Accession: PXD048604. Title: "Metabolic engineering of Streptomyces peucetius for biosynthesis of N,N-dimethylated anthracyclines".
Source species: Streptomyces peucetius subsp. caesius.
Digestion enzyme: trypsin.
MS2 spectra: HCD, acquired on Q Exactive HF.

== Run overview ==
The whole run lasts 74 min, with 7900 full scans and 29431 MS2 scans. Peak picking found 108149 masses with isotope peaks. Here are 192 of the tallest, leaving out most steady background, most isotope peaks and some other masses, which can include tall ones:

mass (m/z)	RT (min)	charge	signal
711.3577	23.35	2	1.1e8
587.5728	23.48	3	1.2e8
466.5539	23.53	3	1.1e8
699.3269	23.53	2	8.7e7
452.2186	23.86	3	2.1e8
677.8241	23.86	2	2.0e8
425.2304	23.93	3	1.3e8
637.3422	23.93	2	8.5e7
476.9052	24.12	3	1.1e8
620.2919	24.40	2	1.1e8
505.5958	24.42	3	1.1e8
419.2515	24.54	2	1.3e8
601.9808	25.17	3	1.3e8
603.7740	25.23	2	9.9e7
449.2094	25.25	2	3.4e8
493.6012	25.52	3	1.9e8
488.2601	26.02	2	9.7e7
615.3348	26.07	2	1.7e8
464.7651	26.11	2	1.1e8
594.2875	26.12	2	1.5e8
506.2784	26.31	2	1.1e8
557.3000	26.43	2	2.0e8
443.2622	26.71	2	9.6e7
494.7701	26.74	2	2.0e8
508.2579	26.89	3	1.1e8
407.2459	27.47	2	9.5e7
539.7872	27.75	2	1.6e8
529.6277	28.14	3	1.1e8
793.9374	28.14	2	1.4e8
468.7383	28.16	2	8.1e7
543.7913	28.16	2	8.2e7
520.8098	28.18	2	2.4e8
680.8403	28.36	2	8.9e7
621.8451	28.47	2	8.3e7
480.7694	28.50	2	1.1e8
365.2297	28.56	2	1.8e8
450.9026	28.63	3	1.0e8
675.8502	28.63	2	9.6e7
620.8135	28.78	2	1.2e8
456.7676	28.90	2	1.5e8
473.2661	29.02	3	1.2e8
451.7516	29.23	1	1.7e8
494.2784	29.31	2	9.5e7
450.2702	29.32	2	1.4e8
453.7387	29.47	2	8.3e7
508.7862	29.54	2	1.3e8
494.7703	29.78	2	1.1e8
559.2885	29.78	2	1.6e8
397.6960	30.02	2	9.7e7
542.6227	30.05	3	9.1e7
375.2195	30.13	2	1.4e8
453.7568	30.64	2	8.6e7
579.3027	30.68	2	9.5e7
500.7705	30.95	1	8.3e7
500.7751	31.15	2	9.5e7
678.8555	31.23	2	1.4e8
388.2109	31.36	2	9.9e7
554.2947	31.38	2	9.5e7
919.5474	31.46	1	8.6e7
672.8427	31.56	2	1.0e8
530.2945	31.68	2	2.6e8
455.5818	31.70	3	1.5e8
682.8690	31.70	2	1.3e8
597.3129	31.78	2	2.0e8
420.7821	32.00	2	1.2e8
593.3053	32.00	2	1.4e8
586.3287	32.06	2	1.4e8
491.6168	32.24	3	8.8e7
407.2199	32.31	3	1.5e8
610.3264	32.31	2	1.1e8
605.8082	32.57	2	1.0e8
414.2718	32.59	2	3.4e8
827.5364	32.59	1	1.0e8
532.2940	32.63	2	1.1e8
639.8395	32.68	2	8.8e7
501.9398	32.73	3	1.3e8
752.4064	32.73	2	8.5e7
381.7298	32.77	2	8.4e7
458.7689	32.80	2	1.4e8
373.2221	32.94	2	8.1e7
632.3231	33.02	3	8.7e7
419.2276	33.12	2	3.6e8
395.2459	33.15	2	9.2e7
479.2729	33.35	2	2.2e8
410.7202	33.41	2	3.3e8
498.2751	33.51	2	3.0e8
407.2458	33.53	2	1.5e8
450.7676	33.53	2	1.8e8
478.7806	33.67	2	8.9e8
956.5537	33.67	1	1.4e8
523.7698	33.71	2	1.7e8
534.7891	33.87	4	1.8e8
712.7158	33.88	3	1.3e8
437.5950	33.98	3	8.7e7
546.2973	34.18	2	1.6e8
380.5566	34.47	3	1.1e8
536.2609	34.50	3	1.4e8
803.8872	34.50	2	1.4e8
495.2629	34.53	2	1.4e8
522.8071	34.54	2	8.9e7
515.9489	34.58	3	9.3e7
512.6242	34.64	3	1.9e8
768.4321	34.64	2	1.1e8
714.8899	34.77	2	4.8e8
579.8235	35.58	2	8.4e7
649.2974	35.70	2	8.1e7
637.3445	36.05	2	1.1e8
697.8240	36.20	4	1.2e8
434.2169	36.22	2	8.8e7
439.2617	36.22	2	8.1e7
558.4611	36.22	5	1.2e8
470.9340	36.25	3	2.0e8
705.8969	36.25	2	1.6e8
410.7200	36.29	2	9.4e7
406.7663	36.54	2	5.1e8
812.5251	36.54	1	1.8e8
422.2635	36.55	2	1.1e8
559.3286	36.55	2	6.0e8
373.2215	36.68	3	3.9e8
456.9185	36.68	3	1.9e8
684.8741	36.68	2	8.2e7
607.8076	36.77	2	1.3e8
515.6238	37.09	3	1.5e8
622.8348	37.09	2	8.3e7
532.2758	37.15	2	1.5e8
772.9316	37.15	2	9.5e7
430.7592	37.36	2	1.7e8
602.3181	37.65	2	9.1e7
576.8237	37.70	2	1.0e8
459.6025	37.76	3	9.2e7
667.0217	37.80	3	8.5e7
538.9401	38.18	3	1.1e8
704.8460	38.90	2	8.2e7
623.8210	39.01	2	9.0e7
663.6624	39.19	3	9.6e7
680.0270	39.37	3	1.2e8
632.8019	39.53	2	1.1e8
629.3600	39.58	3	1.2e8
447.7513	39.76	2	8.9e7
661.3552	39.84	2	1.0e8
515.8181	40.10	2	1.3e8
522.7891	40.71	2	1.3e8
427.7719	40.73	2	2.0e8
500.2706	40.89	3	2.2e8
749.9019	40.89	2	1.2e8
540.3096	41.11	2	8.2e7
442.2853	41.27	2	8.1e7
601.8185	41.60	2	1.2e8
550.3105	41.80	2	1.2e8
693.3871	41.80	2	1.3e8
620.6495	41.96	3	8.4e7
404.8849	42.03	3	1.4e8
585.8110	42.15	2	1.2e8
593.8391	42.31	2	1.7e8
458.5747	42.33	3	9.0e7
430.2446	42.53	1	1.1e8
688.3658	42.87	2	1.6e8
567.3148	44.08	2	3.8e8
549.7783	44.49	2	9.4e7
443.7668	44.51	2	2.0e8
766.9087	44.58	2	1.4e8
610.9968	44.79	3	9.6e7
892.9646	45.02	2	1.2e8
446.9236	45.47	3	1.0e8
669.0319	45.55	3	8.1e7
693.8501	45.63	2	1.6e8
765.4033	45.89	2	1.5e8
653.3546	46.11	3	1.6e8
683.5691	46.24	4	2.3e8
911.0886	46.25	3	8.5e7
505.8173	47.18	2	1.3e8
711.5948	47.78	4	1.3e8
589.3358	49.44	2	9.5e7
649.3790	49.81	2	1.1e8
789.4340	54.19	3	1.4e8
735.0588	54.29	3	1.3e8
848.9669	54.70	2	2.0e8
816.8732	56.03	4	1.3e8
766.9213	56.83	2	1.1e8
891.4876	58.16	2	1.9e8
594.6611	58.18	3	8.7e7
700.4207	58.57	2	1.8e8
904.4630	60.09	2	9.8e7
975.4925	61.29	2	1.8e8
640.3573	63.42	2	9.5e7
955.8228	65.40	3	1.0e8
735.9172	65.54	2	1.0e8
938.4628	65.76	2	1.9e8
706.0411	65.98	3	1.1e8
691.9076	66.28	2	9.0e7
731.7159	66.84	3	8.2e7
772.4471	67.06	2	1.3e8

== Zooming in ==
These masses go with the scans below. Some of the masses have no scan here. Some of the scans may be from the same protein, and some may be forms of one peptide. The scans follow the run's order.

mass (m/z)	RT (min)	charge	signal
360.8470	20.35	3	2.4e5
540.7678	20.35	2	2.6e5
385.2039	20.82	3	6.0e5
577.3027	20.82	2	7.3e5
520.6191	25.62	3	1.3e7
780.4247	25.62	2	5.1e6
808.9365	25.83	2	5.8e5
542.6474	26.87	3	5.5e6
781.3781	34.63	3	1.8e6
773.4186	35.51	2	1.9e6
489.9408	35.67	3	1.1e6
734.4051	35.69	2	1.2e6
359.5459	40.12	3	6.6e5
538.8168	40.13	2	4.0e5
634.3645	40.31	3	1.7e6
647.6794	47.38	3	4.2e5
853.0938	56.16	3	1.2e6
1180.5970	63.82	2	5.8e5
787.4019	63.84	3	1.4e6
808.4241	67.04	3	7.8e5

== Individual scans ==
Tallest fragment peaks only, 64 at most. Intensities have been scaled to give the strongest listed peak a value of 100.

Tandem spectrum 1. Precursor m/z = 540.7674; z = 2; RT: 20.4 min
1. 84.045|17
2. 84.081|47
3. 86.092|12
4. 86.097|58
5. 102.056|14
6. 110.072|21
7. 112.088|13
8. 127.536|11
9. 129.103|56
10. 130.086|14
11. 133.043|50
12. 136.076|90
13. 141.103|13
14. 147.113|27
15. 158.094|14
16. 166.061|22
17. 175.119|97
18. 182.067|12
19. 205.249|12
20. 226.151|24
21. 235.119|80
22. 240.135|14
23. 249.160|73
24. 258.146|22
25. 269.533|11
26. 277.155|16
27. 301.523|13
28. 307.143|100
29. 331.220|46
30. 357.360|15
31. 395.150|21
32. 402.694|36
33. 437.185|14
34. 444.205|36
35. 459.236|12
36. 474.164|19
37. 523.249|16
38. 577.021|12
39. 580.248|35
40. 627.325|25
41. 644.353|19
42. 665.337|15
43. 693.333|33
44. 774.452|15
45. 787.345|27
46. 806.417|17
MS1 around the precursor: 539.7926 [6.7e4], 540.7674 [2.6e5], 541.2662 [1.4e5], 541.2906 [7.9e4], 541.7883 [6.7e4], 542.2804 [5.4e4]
First choice: YLC(+57.02)PTDRR, probability 95%
Protein: MarR family transcriptional regulator (OGH68_18460, A0ABY6I8D1)
Fragment annotation: 175.119 = y1 | 136.076 = imm. Y | 249.160 = a2 | 86.097 = imm. L/I | 133.043 = imm. C(cam) | 331.220 = y2 | 402.694 = y6++ | 787.345 = y6-NH3 | 627.325 = y5-NH3 | 644.353 = y5 | 474.164 = internal C(+57.02)PTD | 277.155 = b2 | 158.094 = y1-NH3 | 437.185 = b3 | 112.088 = imm. R-NH3 | 459.236 = y7++

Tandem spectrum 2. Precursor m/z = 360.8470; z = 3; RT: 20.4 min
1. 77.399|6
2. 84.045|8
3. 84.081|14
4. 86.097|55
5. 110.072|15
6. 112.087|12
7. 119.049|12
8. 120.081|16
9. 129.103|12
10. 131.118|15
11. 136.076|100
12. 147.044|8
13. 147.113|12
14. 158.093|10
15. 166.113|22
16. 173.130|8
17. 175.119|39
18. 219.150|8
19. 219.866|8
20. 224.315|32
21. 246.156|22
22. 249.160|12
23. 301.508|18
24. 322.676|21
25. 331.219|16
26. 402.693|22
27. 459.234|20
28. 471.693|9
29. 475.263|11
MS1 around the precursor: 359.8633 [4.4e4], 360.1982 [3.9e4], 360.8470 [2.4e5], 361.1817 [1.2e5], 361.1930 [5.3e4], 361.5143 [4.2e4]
The same neutral mass as scan 1, at another charge and at about the same time. Recurring here: scan 1's y1, y2, y6++ and y7++.
First choice: YLC(+57.02)PTDRR, probability 99%
Protein: MarR family transcriptional regulator (OGH68_18460, A0ABY6I8D1)
Fragment annotation: 136.076 = imm. Y | 86.097 = imm. L/I | 175.119 = y1 | 402.693 = y6++ | 166.113 = y2++ | 322.676 = y5++ | 459.234 = y7++ | 331.219 = y2 | 112.087 = imm. R-NH3 | 249.160 = a2 | 158.093 = y1-NH3

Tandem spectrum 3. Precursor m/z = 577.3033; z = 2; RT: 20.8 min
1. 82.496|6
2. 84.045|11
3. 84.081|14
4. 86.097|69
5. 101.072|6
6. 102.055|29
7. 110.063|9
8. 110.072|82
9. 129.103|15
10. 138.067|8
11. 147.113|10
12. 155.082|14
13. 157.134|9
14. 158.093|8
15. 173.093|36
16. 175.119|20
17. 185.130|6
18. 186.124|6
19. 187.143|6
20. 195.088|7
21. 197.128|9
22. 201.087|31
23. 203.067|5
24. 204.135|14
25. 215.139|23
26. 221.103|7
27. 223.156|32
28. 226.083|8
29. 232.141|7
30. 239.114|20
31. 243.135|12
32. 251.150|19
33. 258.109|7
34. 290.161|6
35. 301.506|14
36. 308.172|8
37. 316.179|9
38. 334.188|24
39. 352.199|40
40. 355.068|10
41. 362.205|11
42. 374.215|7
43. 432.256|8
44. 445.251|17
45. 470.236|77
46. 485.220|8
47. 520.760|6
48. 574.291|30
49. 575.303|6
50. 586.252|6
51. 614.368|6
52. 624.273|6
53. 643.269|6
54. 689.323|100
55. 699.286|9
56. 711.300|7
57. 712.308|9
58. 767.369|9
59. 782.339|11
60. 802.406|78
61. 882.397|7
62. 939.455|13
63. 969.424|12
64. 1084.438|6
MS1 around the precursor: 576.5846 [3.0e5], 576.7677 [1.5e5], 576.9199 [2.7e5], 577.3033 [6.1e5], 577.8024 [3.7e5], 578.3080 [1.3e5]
First choice: LTHIDEAGAAR, probability 99%
Fragment annotation: 689.323 = y7 | 110.072 = imm. H | 802.406 = y8 | 470.236 = y9++ | 86.097 = imm. L/I | 352.199 = b3 | 173.093 = internal EA-CO | 223.156 = internal HI-CO | 201.087 = internal EA | 574.291 = y6 | 102.055 = imm. E | 334.188 = b3-H2O | 215.139 = b2 | 175.119 = y1 | 239.114 = internal TH | 251.150 = internal HI | 445.251 = y5 | 84.045 = imm. E-H2O | 197.128 = b2-H2O | 158.093 = y1-NH3 | 374.215 = y4 | 221.103 = internal TH-H2O | 258.109 = internal EAG | 520.760 = y10++ | 187.143 = a2

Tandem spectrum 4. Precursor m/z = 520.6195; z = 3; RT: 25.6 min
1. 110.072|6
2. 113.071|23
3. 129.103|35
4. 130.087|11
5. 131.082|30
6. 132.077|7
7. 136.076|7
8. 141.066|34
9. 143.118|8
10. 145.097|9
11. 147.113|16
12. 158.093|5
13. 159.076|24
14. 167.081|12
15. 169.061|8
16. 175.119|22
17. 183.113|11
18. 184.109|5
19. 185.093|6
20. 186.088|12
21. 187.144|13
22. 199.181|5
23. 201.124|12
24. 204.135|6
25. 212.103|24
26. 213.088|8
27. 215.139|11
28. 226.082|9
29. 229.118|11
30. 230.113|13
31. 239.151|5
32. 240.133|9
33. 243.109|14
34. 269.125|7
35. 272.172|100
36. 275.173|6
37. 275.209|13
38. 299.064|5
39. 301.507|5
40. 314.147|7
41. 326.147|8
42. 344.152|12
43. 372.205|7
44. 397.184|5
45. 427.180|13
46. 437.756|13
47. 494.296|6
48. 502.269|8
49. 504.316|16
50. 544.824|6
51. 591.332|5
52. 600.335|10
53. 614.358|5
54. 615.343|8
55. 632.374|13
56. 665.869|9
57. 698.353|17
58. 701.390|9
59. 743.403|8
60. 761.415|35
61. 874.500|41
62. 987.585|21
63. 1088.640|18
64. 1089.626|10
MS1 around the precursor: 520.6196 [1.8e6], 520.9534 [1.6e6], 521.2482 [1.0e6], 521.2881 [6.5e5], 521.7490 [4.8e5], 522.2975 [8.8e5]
First choice: GTANQTLLEQTQKK, probability 99%
Fragment annotation: 874.500 = y7 | 129.103 = y1-H2O | 761.415 = y6 | 141.066 = b2-H2O | 131.082 = a2 | 159.076 = b2 | 212.103 = b3-H2O | 987.585 = y8 | 1088.640 = y9 | 147.113 = y1 | 504.316 = y4 | 243.109 = internal NQ | 632.374 = y5 | 187.144 = internal TL-CO | 275.209 = y2 | 230.113 = b3 | 437.756 = y7++ | 186.088 = internal AN | 215.139 = internal TL | 130.087 = y1-NH3 | 600.335 = y10-NH3++ | 665.869 = y11++ | 701.390 = y12++ | 326.147 = b4-H2O | 615.343 = y5-NH3 | 743.403 = y6-H2O | 314.147 = internal ANQ | 372.205 = y6-H2O++ | 494.296 = y8++ | 544.824 = y9++ | 158.093 = internal AN-CO | 614.358 = y5-H2O

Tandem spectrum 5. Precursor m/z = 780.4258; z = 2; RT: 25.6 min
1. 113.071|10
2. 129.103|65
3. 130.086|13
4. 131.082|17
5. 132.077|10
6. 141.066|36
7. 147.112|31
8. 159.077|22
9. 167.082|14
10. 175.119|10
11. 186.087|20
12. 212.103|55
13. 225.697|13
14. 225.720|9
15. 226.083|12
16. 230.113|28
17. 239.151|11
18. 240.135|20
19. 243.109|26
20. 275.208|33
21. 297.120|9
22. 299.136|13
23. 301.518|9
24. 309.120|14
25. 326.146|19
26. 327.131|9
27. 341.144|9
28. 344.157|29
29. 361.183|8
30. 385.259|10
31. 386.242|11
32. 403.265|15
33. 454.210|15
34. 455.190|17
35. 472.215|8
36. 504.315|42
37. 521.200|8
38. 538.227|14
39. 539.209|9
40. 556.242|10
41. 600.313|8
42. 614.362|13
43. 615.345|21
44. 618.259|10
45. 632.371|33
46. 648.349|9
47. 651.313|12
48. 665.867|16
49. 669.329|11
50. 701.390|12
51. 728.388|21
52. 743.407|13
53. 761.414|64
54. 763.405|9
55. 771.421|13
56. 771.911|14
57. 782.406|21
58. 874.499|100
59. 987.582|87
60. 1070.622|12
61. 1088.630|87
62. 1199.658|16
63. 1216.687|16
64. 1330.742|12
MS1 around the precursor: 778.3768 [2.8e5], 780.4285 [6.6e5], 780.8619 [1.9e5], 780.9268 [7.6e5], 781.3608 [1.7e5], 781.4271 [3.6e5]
Same neutral mass as scan 4, at another charge and at about the same time. The peaks in common include scan 4's y4, y5, y6, y7, y8, y9, y11++ and y12++.
First choice: GTANQTLLEQTQKK, probability 99%
Fragment annotation: 874.499 = y7 | 1088.630 = y9 | 987.582 = y8 | 129.103 = y1-H2O | 761.414 = y6 | 212.103 = b3-H2O | 504.315 = y4 | 141.066 = b2-H2O | 275.208 = y2 | 632.371 = y5 | 147.112 = y1 | 344.157 = b4 | 230.113 = b3 | 243.109 = internal NQ | 159.077 = b2 | 782.406 = b8-NH3 | 615.345 = y5-NH3 | 186.087 = internal AN | 326.146 = b4-H2O | 455.190 = b5-NH3 | 131.082 = a2 | 665.867 = y11++ | 1216.687 = y10 | 1199.658 = y10-NH3 | 403.265 = y3 | 771.911 = precursor-NH3++ | 614.362 = y5-H2O | 130.086 = y1-NH3 | 771.421 = precursor-H2O++ | 743.407 = y6-H2O | 1070.622 = y9-H2O | 1330.742 = y11 | 701.390 = y12++ | 386.242 = y3-NH3 | 327.131 = b4-NH3 | 472.215 = b5

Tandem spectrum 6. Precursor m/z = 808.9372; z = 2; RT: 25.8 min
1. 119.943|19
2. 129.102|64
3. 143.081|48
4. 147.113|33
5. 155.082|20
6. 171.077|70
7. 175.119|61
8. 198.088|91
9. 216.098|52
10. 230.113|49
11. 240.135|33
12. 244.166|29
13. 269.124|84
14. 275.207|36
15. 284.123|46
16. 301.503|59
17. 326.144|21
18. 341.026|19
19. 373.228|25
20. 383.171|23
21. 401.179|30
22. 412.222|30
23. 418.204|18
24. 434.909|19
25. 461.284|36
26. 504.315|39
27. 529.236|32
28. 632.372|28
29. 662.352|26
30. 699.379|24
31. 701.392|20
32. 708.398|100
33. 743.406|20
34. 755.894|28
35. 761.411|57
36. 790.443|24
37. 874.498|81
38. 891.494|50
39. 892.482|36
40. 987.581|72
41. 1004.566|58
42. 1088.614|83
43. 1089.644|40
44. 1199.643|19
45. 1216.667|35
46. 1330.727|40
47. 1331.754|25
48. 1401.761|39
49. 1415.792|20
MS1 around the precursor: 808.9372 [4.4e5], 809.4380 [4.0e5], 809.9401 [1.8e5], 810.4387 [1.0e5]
Relative to scan 5, the neutral mass is about 57.02 Da heavier. Recurring here: that scan's y5, y6, y7, y8, y9, y10, y11 and y12++. Shifted by that mass: scan 5's b2 to 216.098, b4 to 401.179, b5 to 529.236.
First choice: (+57.02)-GTANQTLLEQTQKK, probability 70%
Fragment annotation: 198.088 = b2-H2O | 269.124 = b3-H2O | 1088.614 = y9 | 874.498 = y7 | 987.581 = y8 | 129.102 = y1-H2O | 761.411 = y6 | 216.098 = b2 | 230.113 = internal QT | 1330.727 = y11 | 504.315 = y4 | 1401.761 = y12 | 275.207 = y2 | 1216.667 = y10 | 147.113 = y1 | 529.236 = b5 | 401.179 = b4 | 632.372 = y5 | 383.171 = b4-H2O | 701.392 = y12++ | 743.406 = y6-H2O | 1199.643 = y10-NH3

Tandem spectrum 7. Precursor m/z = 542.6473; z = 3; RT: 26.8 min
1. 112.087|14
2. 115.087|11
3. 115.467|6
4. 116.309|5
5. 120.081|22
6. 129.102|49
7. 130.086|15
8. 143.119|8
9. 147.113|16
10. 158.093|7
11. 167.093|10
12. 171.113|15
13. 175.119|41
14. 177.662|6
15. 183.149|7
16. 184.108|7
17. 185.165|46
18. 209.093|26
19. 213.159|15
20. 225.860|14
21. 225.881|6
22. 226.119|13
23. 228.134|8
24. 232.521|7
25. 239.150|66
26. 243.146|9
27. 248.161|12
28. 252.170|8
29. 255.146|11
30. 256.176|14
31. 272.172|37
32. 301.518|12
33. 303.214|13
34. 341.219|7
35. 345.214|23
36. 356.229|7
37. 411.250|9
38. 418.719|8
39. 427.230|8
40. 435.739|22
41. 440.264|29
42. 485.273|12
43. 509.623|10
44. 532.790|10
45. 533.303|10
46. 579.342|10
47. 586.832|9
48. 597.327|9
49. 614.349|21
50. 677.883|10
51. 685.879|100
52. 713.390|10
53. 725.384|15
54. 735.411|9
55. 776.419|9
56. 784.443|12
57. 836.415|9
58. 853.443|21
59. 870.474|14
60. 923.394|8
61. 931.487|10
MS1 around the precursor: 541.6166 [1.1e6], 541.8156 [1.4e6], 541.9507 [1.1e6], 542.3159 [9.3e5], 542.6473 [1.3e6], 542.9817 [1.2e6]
First choice: no reliable match

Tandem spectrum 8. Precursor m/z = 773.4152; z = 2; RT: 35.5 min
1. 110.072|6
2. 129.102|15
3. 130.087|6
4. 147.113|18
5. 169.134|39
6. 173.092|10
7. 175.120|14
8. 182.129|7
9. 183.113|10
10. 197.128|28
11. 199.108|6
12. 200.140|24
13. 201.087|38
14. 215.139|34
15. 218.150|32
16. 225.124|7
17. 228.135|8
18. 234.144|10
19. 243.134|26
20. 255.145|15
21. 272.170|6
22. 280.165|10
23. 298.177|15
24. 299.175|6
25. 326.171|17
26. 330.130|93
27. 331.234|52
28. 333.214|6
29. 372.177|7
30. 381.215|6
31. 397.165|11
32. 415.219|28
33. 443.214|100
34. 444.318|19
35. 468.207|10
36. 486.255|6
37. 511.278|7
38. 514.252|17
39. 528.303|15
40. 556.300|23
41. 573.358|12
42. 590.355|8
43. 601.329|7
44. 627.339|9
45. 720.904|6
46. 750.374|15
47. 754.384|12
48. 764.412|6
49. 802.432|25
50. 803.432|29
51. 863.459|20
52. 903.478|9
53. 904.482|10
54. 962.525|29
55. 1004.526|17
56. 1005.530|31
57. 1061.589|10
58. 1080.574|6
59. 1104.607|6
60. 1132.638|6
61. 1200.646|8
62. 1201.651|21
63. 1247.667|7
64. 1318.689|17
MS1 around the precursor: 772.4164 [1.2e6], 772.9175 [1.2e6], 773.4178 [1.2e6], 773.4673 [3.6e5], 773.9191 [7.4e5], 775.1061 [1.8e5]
First choice: QVADAVVLSQSATTR, probability 99%
Protein: MarR family transcriptional regulator (OGH68_18460, A0ABY6I8D1)
Fragment annotation: 962.525 = y9 | 200.140 = a2 | 863.459 = y8 | 1318.689 = y13 | 750.374 = y7 | 175.120 = y1 | 397.165 = b4-NH3 | 468.207 = b5-NH3 | 1061.589 = y10 | 228.135 = b2 | 1247.667 = y12 | 1132.638 = y11 | 299.175 = b3 | 1080.574 = b11-H2O | 764.412 = precursor-H2O++

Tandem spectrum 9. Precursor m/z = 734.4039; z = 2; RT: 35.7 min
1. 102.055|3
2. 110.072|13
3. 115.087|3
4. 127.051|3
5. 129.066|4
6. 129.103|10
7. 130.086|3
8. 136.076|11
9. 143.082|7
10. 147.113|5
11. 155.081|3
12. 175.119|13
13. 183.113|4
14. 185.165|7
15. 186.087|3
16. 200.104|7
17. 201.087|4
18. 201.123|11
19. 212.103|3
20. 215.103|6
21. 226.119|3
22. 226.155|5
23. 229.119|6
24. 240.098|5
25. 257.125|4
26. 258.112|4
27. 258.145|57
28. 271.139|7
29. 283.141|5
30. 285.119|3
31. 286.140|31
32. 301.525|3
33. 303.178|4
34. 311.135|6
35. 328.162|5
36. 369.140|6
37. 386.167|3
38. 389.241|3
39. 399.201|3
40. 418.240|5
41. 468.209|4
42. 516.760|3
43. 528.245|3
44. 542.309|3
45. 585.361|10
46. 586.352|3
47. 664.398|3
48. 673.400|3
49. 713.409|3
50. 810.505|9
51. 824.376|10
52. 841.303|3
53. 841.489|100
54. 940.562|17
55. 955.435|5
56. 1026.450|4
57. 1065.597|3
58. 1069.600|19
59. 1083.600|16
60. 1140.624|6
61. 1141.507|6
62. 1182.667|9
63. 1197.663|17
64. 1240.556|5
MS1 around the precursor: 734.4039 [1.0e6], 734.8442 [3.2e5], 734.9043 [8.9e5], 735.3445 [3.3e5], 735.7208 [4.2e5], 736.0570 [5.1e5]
First choice: AAQGAEVPASALVQR, probability 99%
Fragment annotation: 841.489 = y8 | 1069.600 = y10 | 1197.663 = y12 | 940.562 = y9 | 175.119 = y1 | 271.139 = b3 | 143.082 = b2 | 1140.624 = y11 | 311.135 = b4-NH3 | 328.162 = b4 | 257.125 = internal AQG | 303.178 = y2 | 386.167 = internal QGAE | 102.055 = imm. E | 399.201 = b5 | 115.087 = a2 | 528.245 = b6 | 673.400 = y6

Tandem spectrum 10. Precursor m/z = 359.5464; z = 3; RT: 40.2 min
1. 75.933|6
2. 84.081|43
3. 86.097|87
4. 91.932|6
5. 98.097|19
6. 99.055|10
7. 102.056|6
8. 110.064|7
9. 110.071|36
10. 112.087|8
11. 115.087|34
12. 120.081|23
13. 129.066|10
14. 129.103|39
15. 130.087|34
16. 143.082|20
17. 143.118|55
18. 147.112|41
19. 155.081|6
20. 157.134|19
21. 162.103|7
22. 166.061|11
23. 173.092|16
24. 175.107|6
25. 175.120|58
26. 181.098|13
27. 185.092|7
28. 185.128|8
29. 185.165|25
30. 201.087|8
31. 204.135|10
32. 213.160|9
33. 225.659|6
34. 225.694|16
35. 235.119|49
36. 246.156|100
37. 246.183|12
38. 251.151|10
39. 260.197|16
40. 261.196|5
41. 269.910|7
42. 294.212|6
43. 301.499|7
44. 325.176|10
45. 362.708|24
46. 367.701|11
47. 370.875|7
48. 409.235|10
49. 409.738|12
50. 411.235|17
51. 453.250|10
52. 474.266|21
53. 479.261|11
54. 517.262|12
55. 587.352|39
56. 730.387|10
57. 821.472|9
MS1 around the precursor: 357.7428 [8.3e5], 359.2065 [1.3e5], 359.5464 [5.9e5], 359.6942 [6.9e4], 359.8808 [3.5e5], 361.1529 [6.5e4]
First choice: AALPHLLDAR, probability 99%
Fragment annotation: 246.156 = y2 | 86.097 = imm. L/I | 175.120 = y1 | 235.119 = internal PH | 587.352 = y5 | 110.071 = imm. H | 115.087 = a2 | 362.708 = y6++ | 474.266 = y4 | 143.082 = b2 | 157.134 = internal AL-CO | 411.235 = y7++ | 181.098 = y3++ | 479.261 = internal HLLD | 251.151 = internal HL | 821.472 = y7 | 185.128 = internal AL | 112.087 = imm. R-NH3

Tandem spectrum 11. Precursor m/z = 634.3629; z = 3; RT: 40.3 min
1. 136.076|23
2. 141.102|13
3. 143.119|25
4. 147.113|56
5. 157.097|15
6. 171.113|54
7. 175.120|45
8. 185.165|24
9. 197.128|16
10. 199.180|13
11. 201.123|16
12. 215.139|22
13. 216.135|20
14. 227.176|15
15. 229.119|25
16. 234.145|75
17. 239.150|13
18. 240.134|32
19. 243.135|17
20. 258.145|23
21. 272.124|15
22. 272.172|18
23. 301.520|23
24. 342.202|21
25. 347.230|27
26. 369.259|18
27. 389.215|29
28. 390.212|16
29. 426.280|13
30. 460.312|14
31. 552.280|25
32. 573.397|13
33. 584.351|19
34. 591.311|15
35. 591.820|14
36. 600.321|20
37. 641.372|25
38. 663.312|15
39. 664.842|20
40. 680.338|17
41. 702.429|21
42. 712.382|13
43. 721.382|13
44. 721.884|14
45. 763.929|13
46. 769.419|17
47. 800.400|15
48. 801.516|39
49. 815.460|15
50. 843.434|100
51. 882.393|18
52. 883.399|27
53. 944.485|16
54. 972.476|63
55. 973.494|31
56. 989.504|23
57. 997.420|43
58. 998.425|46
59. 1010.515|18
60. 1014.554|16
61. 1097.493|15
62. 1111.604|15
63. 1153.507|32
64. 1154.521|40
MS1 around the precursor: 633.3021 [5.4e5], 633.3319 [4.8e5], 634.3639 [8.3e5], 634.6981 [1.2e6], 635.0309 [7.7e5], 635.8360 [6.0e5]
First choice: RVIGSAGSDEKVELLLSK, probability 99%
Fragment annotation: 843.434 = b9 | 234.145 = y2 | 972.476 = b10 | 147.113 = y1 | 801.516 = y7 | 240.134 = internal IGS-H2O | 347.230 = y3 | 641.372 = b7 | 258.145 = internal IGS | 702.429 = y6 | 342.202 = internal VEL | 600.321 = b12++ | 216.135 = y2-H2O | 664.842 = b13++ | 584.351 = b6 | 369.259 = b3 | 769.419 = b15-NH3++ | 944.485 = a10 | 591.311 = b12-H2O++ | 721.884 = b14++ iso1 | 460.312 = y4 | 721.382 = b14++ | 239.150 = b2-NH3 | 573.397 = y5 | 426.280 = b4 | 712.382 = b14-H2O++

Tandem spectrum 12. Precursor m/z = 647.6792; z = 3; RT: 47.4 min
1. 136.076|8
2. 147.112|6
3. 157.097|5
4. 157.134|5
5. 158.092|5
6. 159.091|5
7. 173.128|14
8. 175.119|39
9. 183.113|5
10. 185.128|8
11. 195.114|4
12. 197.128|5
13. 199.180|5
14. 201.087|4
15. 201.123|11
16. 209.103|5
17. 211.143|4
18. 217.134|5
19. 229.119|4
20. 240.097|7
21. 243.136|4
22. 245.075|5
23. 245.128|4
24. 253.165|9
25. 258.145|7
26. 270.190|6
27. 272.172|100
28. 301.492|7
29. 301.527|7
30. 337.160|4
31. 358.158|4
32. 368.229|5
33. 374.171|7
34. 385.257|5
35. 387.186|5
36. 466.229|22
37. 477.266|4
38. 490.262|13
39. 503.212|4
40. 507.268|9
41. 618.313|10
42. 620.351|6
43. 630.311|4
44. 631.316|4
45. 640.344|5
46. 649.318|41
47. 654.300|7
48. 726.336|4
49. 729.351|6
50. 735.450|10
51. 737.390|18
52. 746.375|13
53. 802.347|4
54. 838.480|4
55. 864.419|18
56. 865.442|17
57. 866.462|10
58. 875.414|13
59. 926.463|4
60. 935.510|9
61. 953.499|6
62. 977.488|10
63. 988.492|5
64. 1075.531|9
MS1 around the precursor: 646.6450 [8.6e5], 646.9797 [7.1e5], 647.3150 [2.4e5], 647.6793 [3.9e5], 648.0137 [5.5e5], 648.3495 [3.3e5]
First choice: AHQVALDELVGAPPVGDPR, probability 99%
Fragment annotation: 272.172 = y2 | 175.119 = y1 | 466.229 = internal PPVGD | 737.390 = y7 | 864.419 = b8 | 865.442 = y9 | 201.123 = internal LD-CO | 977.488 = b9 | 935.510 = y18++ | 507.268 = b5 | 185.128 = internal AL | 620.351 = b6 | 640.344 = y6 | 157.134 = internal AL-CO | 209.103 = b2 | 157.097 = internal VG | 158.092 = y1-NH3 | 197.128 = internal PV | 245.075 = internal DE | 229.119 = internal LD | 245.128 = b5-H2O++ | 358.158 = internal LDE | 337.160 = b3 | 195.114 = internal PP
Apparently also in the isolation window: LRPPLSAMSLEQQSLDR, 3+, precursor 647.68. Ions: 270.190 = b2 | 490.262 = y4 | 735.450 = b7 | 746.375 = y6 | 1075.531 = y9

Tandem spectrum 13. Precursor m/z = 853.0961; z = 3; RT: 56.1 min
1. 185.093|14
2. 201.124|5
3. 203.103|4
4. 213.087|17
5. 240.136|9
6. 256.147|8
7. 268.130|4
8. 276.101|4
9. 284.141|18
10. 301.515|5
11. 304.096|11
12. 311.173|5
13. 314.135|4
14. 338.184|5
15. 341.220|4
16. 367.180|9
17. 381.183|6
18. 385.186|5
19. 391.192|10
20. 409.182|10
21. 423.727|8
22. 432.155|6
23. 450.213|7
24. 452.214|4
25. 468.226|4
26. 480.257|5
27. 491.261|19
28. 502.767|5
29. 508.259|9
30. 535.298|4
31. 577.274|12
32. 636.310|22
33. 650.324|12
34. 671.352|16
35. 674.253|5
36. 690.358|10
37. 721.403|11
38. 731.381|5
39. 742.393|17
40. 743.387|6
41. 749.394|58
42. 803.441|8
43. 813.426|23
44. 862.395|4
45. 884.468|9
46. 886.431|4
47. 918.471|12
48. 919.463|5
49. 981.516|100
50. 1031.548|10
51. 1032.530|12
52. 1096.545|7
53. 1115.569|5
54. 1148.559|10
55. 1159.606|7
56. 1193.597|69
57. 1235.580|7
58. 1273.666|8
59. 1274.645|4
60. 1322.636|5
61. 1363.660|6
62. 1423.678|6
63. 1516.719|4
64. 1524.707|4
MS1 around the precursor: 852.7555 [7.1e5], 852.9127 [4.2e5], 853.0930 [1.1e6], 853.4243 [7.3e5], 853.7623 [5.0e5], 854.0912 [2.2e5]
First choice: VDGHVGALPWTTEPDPAAAYAVYR isolated at M+1, probability 99%
Fragment annotation: 981.516 = y9 | 1193.597 = y11 | 749.394 = b8 | 813.426 = y7 | 636.310 = b7 | 491.261 = y9++ | 284.141 = internal PW | 213.087 = internal PD | 742.393 = y6 | 671.352 = y5 | 185.093 = internal PD-CO | 1032.530 = b10 | 721.403 = a8 | 409.182 = b4 | 884.468 = y8 | 367.180 = internal PWT-H2O | 240.136 = internal PAA | 508.259 = b5 | 423.727 = b9++ | 1096.545 = y10 | 1363.660 = b13 | 1423.678 = y13 | 1322.636 = y12 | 338.184 = y2 | 311.173 = internal PAAA | 480.257 = a5 | 1115.569 = b11-H2O | 385.186 = internal PWT | 731.381 = b8-H2O | 203.103 = internal TT | 341.220 = internal VGAL | 452.214 = internal PDPAA

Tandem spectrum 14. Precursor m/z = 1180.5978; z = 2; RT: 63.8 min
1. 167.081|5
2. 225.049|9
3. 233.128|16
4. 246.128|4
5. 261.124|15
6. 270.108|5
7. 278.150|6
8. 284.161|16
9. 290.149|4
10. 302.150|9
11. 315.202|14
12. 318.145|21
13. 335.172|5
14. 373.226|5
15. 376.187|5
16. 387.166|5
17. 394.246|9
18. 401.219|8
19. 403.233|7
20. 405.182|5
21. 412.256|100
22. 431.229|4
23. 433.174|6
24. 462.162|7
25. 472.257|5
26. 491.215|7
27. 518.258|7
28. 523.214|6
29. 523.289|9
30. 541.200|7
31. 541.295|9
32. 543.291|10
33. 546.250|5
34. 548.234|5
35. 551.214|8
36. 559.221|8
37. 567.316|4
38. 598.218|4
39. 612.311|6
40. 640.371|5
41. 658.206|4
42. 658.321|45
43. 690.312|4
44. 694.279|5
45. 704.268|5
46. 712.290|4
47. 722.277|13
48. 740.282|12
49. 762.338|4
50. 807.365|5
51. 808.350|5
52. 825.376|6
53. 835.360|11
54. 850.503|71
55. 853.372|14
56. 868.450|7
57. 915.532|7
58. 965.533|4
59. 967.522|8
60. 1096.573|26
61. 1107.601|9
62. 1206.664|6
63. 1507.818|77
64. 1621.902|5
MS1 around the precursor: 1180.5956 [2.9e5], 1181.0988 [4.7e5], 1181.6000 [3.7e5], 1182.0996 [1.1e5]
First choice: SGYDGPYLPGFVAADPIVEPPAK, probability 90%
Fragment annotation: 412.256 = y4 | 1507.818 = y15 | 850.503 = y8 | 318.145 = internal GPY | 233.128 = internal PY-CO | 261.124 = internal PY | 853.372 = b8 | 315.202 = y3 | 722.277 = b7-H2O | 740.282 = b7 | 835.360 = b8-H2O | 543.291 = internal PGFVAA | 541.295 = y5 | 302.150 = internal PGF | 1107.601 = y11 | 523.289 = y5-H2O | 394.246 = y4-H2O | 401.219 = internal PGFV | 559.221 = b6-H2O | 462.162 = b5-H2O | 433.174 = internal YDGP | 1206.664 = y12 | 825.376 = a8 | 472.257 = internal PGFVA | 640.371 = y6 | 270.108 = internal DGP | 712.290 = a7 | 965.533 = y9 | 431.229 = internal GPYL

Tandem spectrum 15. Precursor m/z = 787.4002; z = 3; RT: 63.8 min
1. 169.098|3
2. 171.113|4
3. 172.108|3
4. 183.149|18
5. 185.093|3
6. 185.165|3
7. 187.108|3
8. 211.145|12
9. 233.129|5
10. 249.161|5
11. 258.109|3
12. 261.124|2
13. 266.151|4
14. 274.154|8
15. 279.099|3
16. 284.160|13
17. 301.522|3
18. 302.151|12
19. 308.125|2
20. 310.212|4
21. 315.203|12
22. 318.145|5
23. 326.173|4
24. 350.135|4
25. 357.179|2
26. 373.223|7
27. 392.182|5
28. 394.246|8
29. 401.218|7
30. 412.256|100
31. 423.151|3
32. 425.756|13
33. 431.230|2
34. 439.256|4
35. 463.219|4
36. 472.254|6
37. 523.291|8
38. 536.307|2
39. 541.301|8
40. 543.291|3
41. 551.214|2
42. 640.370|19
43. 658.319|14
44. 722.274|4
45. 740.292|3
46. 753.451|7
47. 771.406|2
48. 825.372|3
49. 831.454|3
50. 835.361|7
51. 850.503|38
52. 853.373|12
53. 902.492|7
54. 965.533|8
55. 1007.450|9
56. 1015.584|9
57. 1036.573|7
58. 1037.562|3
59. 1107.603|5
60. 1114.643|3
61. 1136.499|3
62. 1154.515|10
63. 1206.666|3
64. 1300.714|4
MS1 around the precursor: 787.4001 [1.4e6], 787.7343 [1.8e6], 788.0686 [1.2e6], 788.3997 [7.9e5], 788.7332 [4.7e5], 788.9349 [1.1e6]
Same neutral mass as scan 14, at another charge and at about the same time. The peaks in common include that scan's y3, y4, y5, y6, y8, y9, y11 and y12.
First choice: SGYDGPYLPGFVAADPIVEPPAK, probability 99%
Fragment annotation: 412.256 = y4 | 850.503 = y8 | 640.370 = y6 | 183.149 = internal LP-CO | 425.756 = y8++ | 211.145 = internal LP | 302.151 = internal PGF | 853.373 = b8 | 315.203 = y3 | 1154.515 = b11 | 1007.450 = b10 | 541.301 = y5 | 394.246 = y4-H2O | 965.533 = y9 | 523.291 = y5-H2O | 753.451 = y7 | 401.218 = internal PGFV | 835.361 = b8-H2O | 1036.573 = y10 | 472.254 = internal PGFVA | 1107.603 = y11 | 233.129 = internal PY-CO | 318.145 = internal GPY | 439.256 = internal PIVE | 171.113 = internal VA | 310.212 = internal PIV | 326.173 = internal DPI | 722.274 = b7-H2O | 266.151 = internal PPA | 279.099 = internal YD | 543.291 = internal PGFVAA | 258.109 = internal AAD | 169.098 = internal PA | 423.151 = b4 | 740.292 = b7 | 1136.499 = b11-H2O | 1206.666 = y12 | 536.307 = internal PIVEP | 261.124 = internal PY | 308.125 = b3 | 357.179 = internal VAAD | 431.230 = internal GPYL

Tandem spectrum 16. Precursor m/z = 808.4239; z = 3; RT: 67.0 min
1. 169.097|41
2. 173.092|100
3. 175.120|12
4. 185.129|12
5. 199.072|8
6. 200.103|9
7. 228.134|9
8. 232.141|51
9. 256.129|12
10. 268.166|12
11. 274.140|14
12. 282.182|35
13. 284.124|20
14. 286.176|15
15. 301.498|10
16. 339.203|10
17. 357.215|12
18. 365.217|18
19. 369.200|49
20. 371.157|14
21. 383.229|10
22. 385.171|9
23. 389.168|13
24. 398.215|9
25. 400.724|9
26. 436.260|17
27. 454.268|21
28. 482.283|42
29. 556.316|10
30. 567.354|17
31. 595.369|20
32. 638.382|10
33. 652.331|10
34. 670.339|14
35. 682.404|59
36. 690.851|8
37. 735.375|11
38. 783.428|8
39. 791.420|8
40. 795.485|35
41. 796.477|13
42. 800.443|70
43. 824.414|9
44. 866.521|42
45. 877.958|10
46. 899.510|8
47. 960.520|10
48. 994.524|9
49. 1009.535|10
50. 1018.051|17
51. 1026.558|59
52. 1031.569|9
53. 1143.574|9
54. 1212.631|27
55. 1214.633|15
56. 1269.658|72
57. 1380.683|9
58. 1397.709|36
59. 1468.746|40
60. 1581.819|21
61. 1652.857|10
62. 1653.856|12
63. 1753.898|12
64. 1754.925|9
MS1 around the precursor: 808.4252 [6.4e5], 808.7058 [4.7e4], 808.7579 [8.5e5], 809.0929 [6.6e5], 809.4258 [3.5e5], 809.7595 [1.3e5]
First choice: TATDPALTALAQGWC(+57.02)ALSLLHGR, probability 99%
Protein: MarR family transcriptional regulator (OGH68_18460, A0ABY6I8D1)
Fragment annotation: 173.092 = b2 | 1269.658 = y11 | 1026.558 = b11 | 682.404 = y6 | 232.141 = y2 | 369.200 = y3 | 482.283 = y4 | 866.521 = y8 | 169.097 = internal PA | 1468.746 = y13 | 1397.709 = b14 | 795.485 = y7 | 282.182 = internal PAL | 1212.631 = y10 | 454.268 = internal PALTA | 284.124 = internal DPA | 595.369 = y5 | 567.354 = internal PALTAL | 1018.051 = y19++ | 286.176 = internal ALT | 274.140 = b3 | 371.157 = b4-H2O | 670.339 = b7 | 389.168 = b4 | 268.166 = internal ALT-H2O | 1653.856 = y15 iso1 | 256.129 = b3-H2O | 357.215 = internal ALTA | 185.129 = internal AL | 175.120 = y1 | 1652.857 = y15 | 652.331 = b7-H2O | 960.520 = y18-H2O++ | 383.229 = internal PALT | 1009.535 = y9-NH3 | 200.103 = internal AQ | 385.171 = internal ATDP | 1380.683 = b14-NH3 | 824.414 = b9-H2O | 690.851 = y12-NH3++ | 791.420 = y14++

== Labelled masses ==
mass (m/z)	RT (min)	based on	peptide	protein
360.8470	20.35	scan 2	YLC(+57.02)PTDRR	MarR family transcriptional regulator (A0ABY6I8D1)
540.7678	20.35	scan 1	YLC(+57.02)PTDRR	MarR family transcriptional regulator (A0ABY6I8D1)
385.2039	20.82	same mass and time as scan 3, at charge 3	LTHIDEAGAAR	-
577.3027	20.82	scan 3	LTHIDEAGAAR	-
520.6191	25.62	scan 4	GTANQTLLEQTQKK	-
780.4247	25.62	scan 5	GTANQTLLEQTQKK	-
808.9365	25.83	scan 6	(+57.02)-GTANQTLLEQTQKK (uncertain)	-
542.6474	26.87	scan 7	unknown	-
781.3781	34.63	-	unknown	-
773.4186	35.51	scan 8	QVADAVVLSQSATTR	MarR family transcriptional regulator (A0ABY6I8D1)
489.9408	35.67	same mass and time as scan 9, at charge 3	AAQGAEVPASALVQR	-
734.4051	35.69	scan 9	AAQGAEVPASALVQR	-
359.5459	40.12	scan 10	AALPHLLDAR	-
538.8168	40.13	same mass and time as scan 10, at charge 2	AALPHLLDAR	-
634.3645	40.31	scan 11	RVIGSAGSDEKVELLLSK	-
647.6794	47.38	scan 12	AHQVALDELVGAPPVGDPR	-
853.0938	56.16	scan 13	VDGHVGALPWTTEPDPAAAYAVYR isolated at M+1	-
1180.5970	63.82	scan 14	SGYDGPYLPGFVAADPIVEPPAK	-
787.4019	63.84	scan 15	SGYDGPYLPGFVAADPIVEPPAK	-
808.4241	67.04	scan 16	TATDPALTALAQGWC(+57.02)ALSLLHGR	MarR family transcriptional regulator (A0ABY6I8D1)

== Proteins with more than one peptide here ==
- Scans 1, 2, 8 and 16: 3 peptides of MarR family transcriptional regulator (OGH68_18460, A0ABY6I8D1). These scans cover residues 2-24, 65-79 and 93-100 of its 155 residues.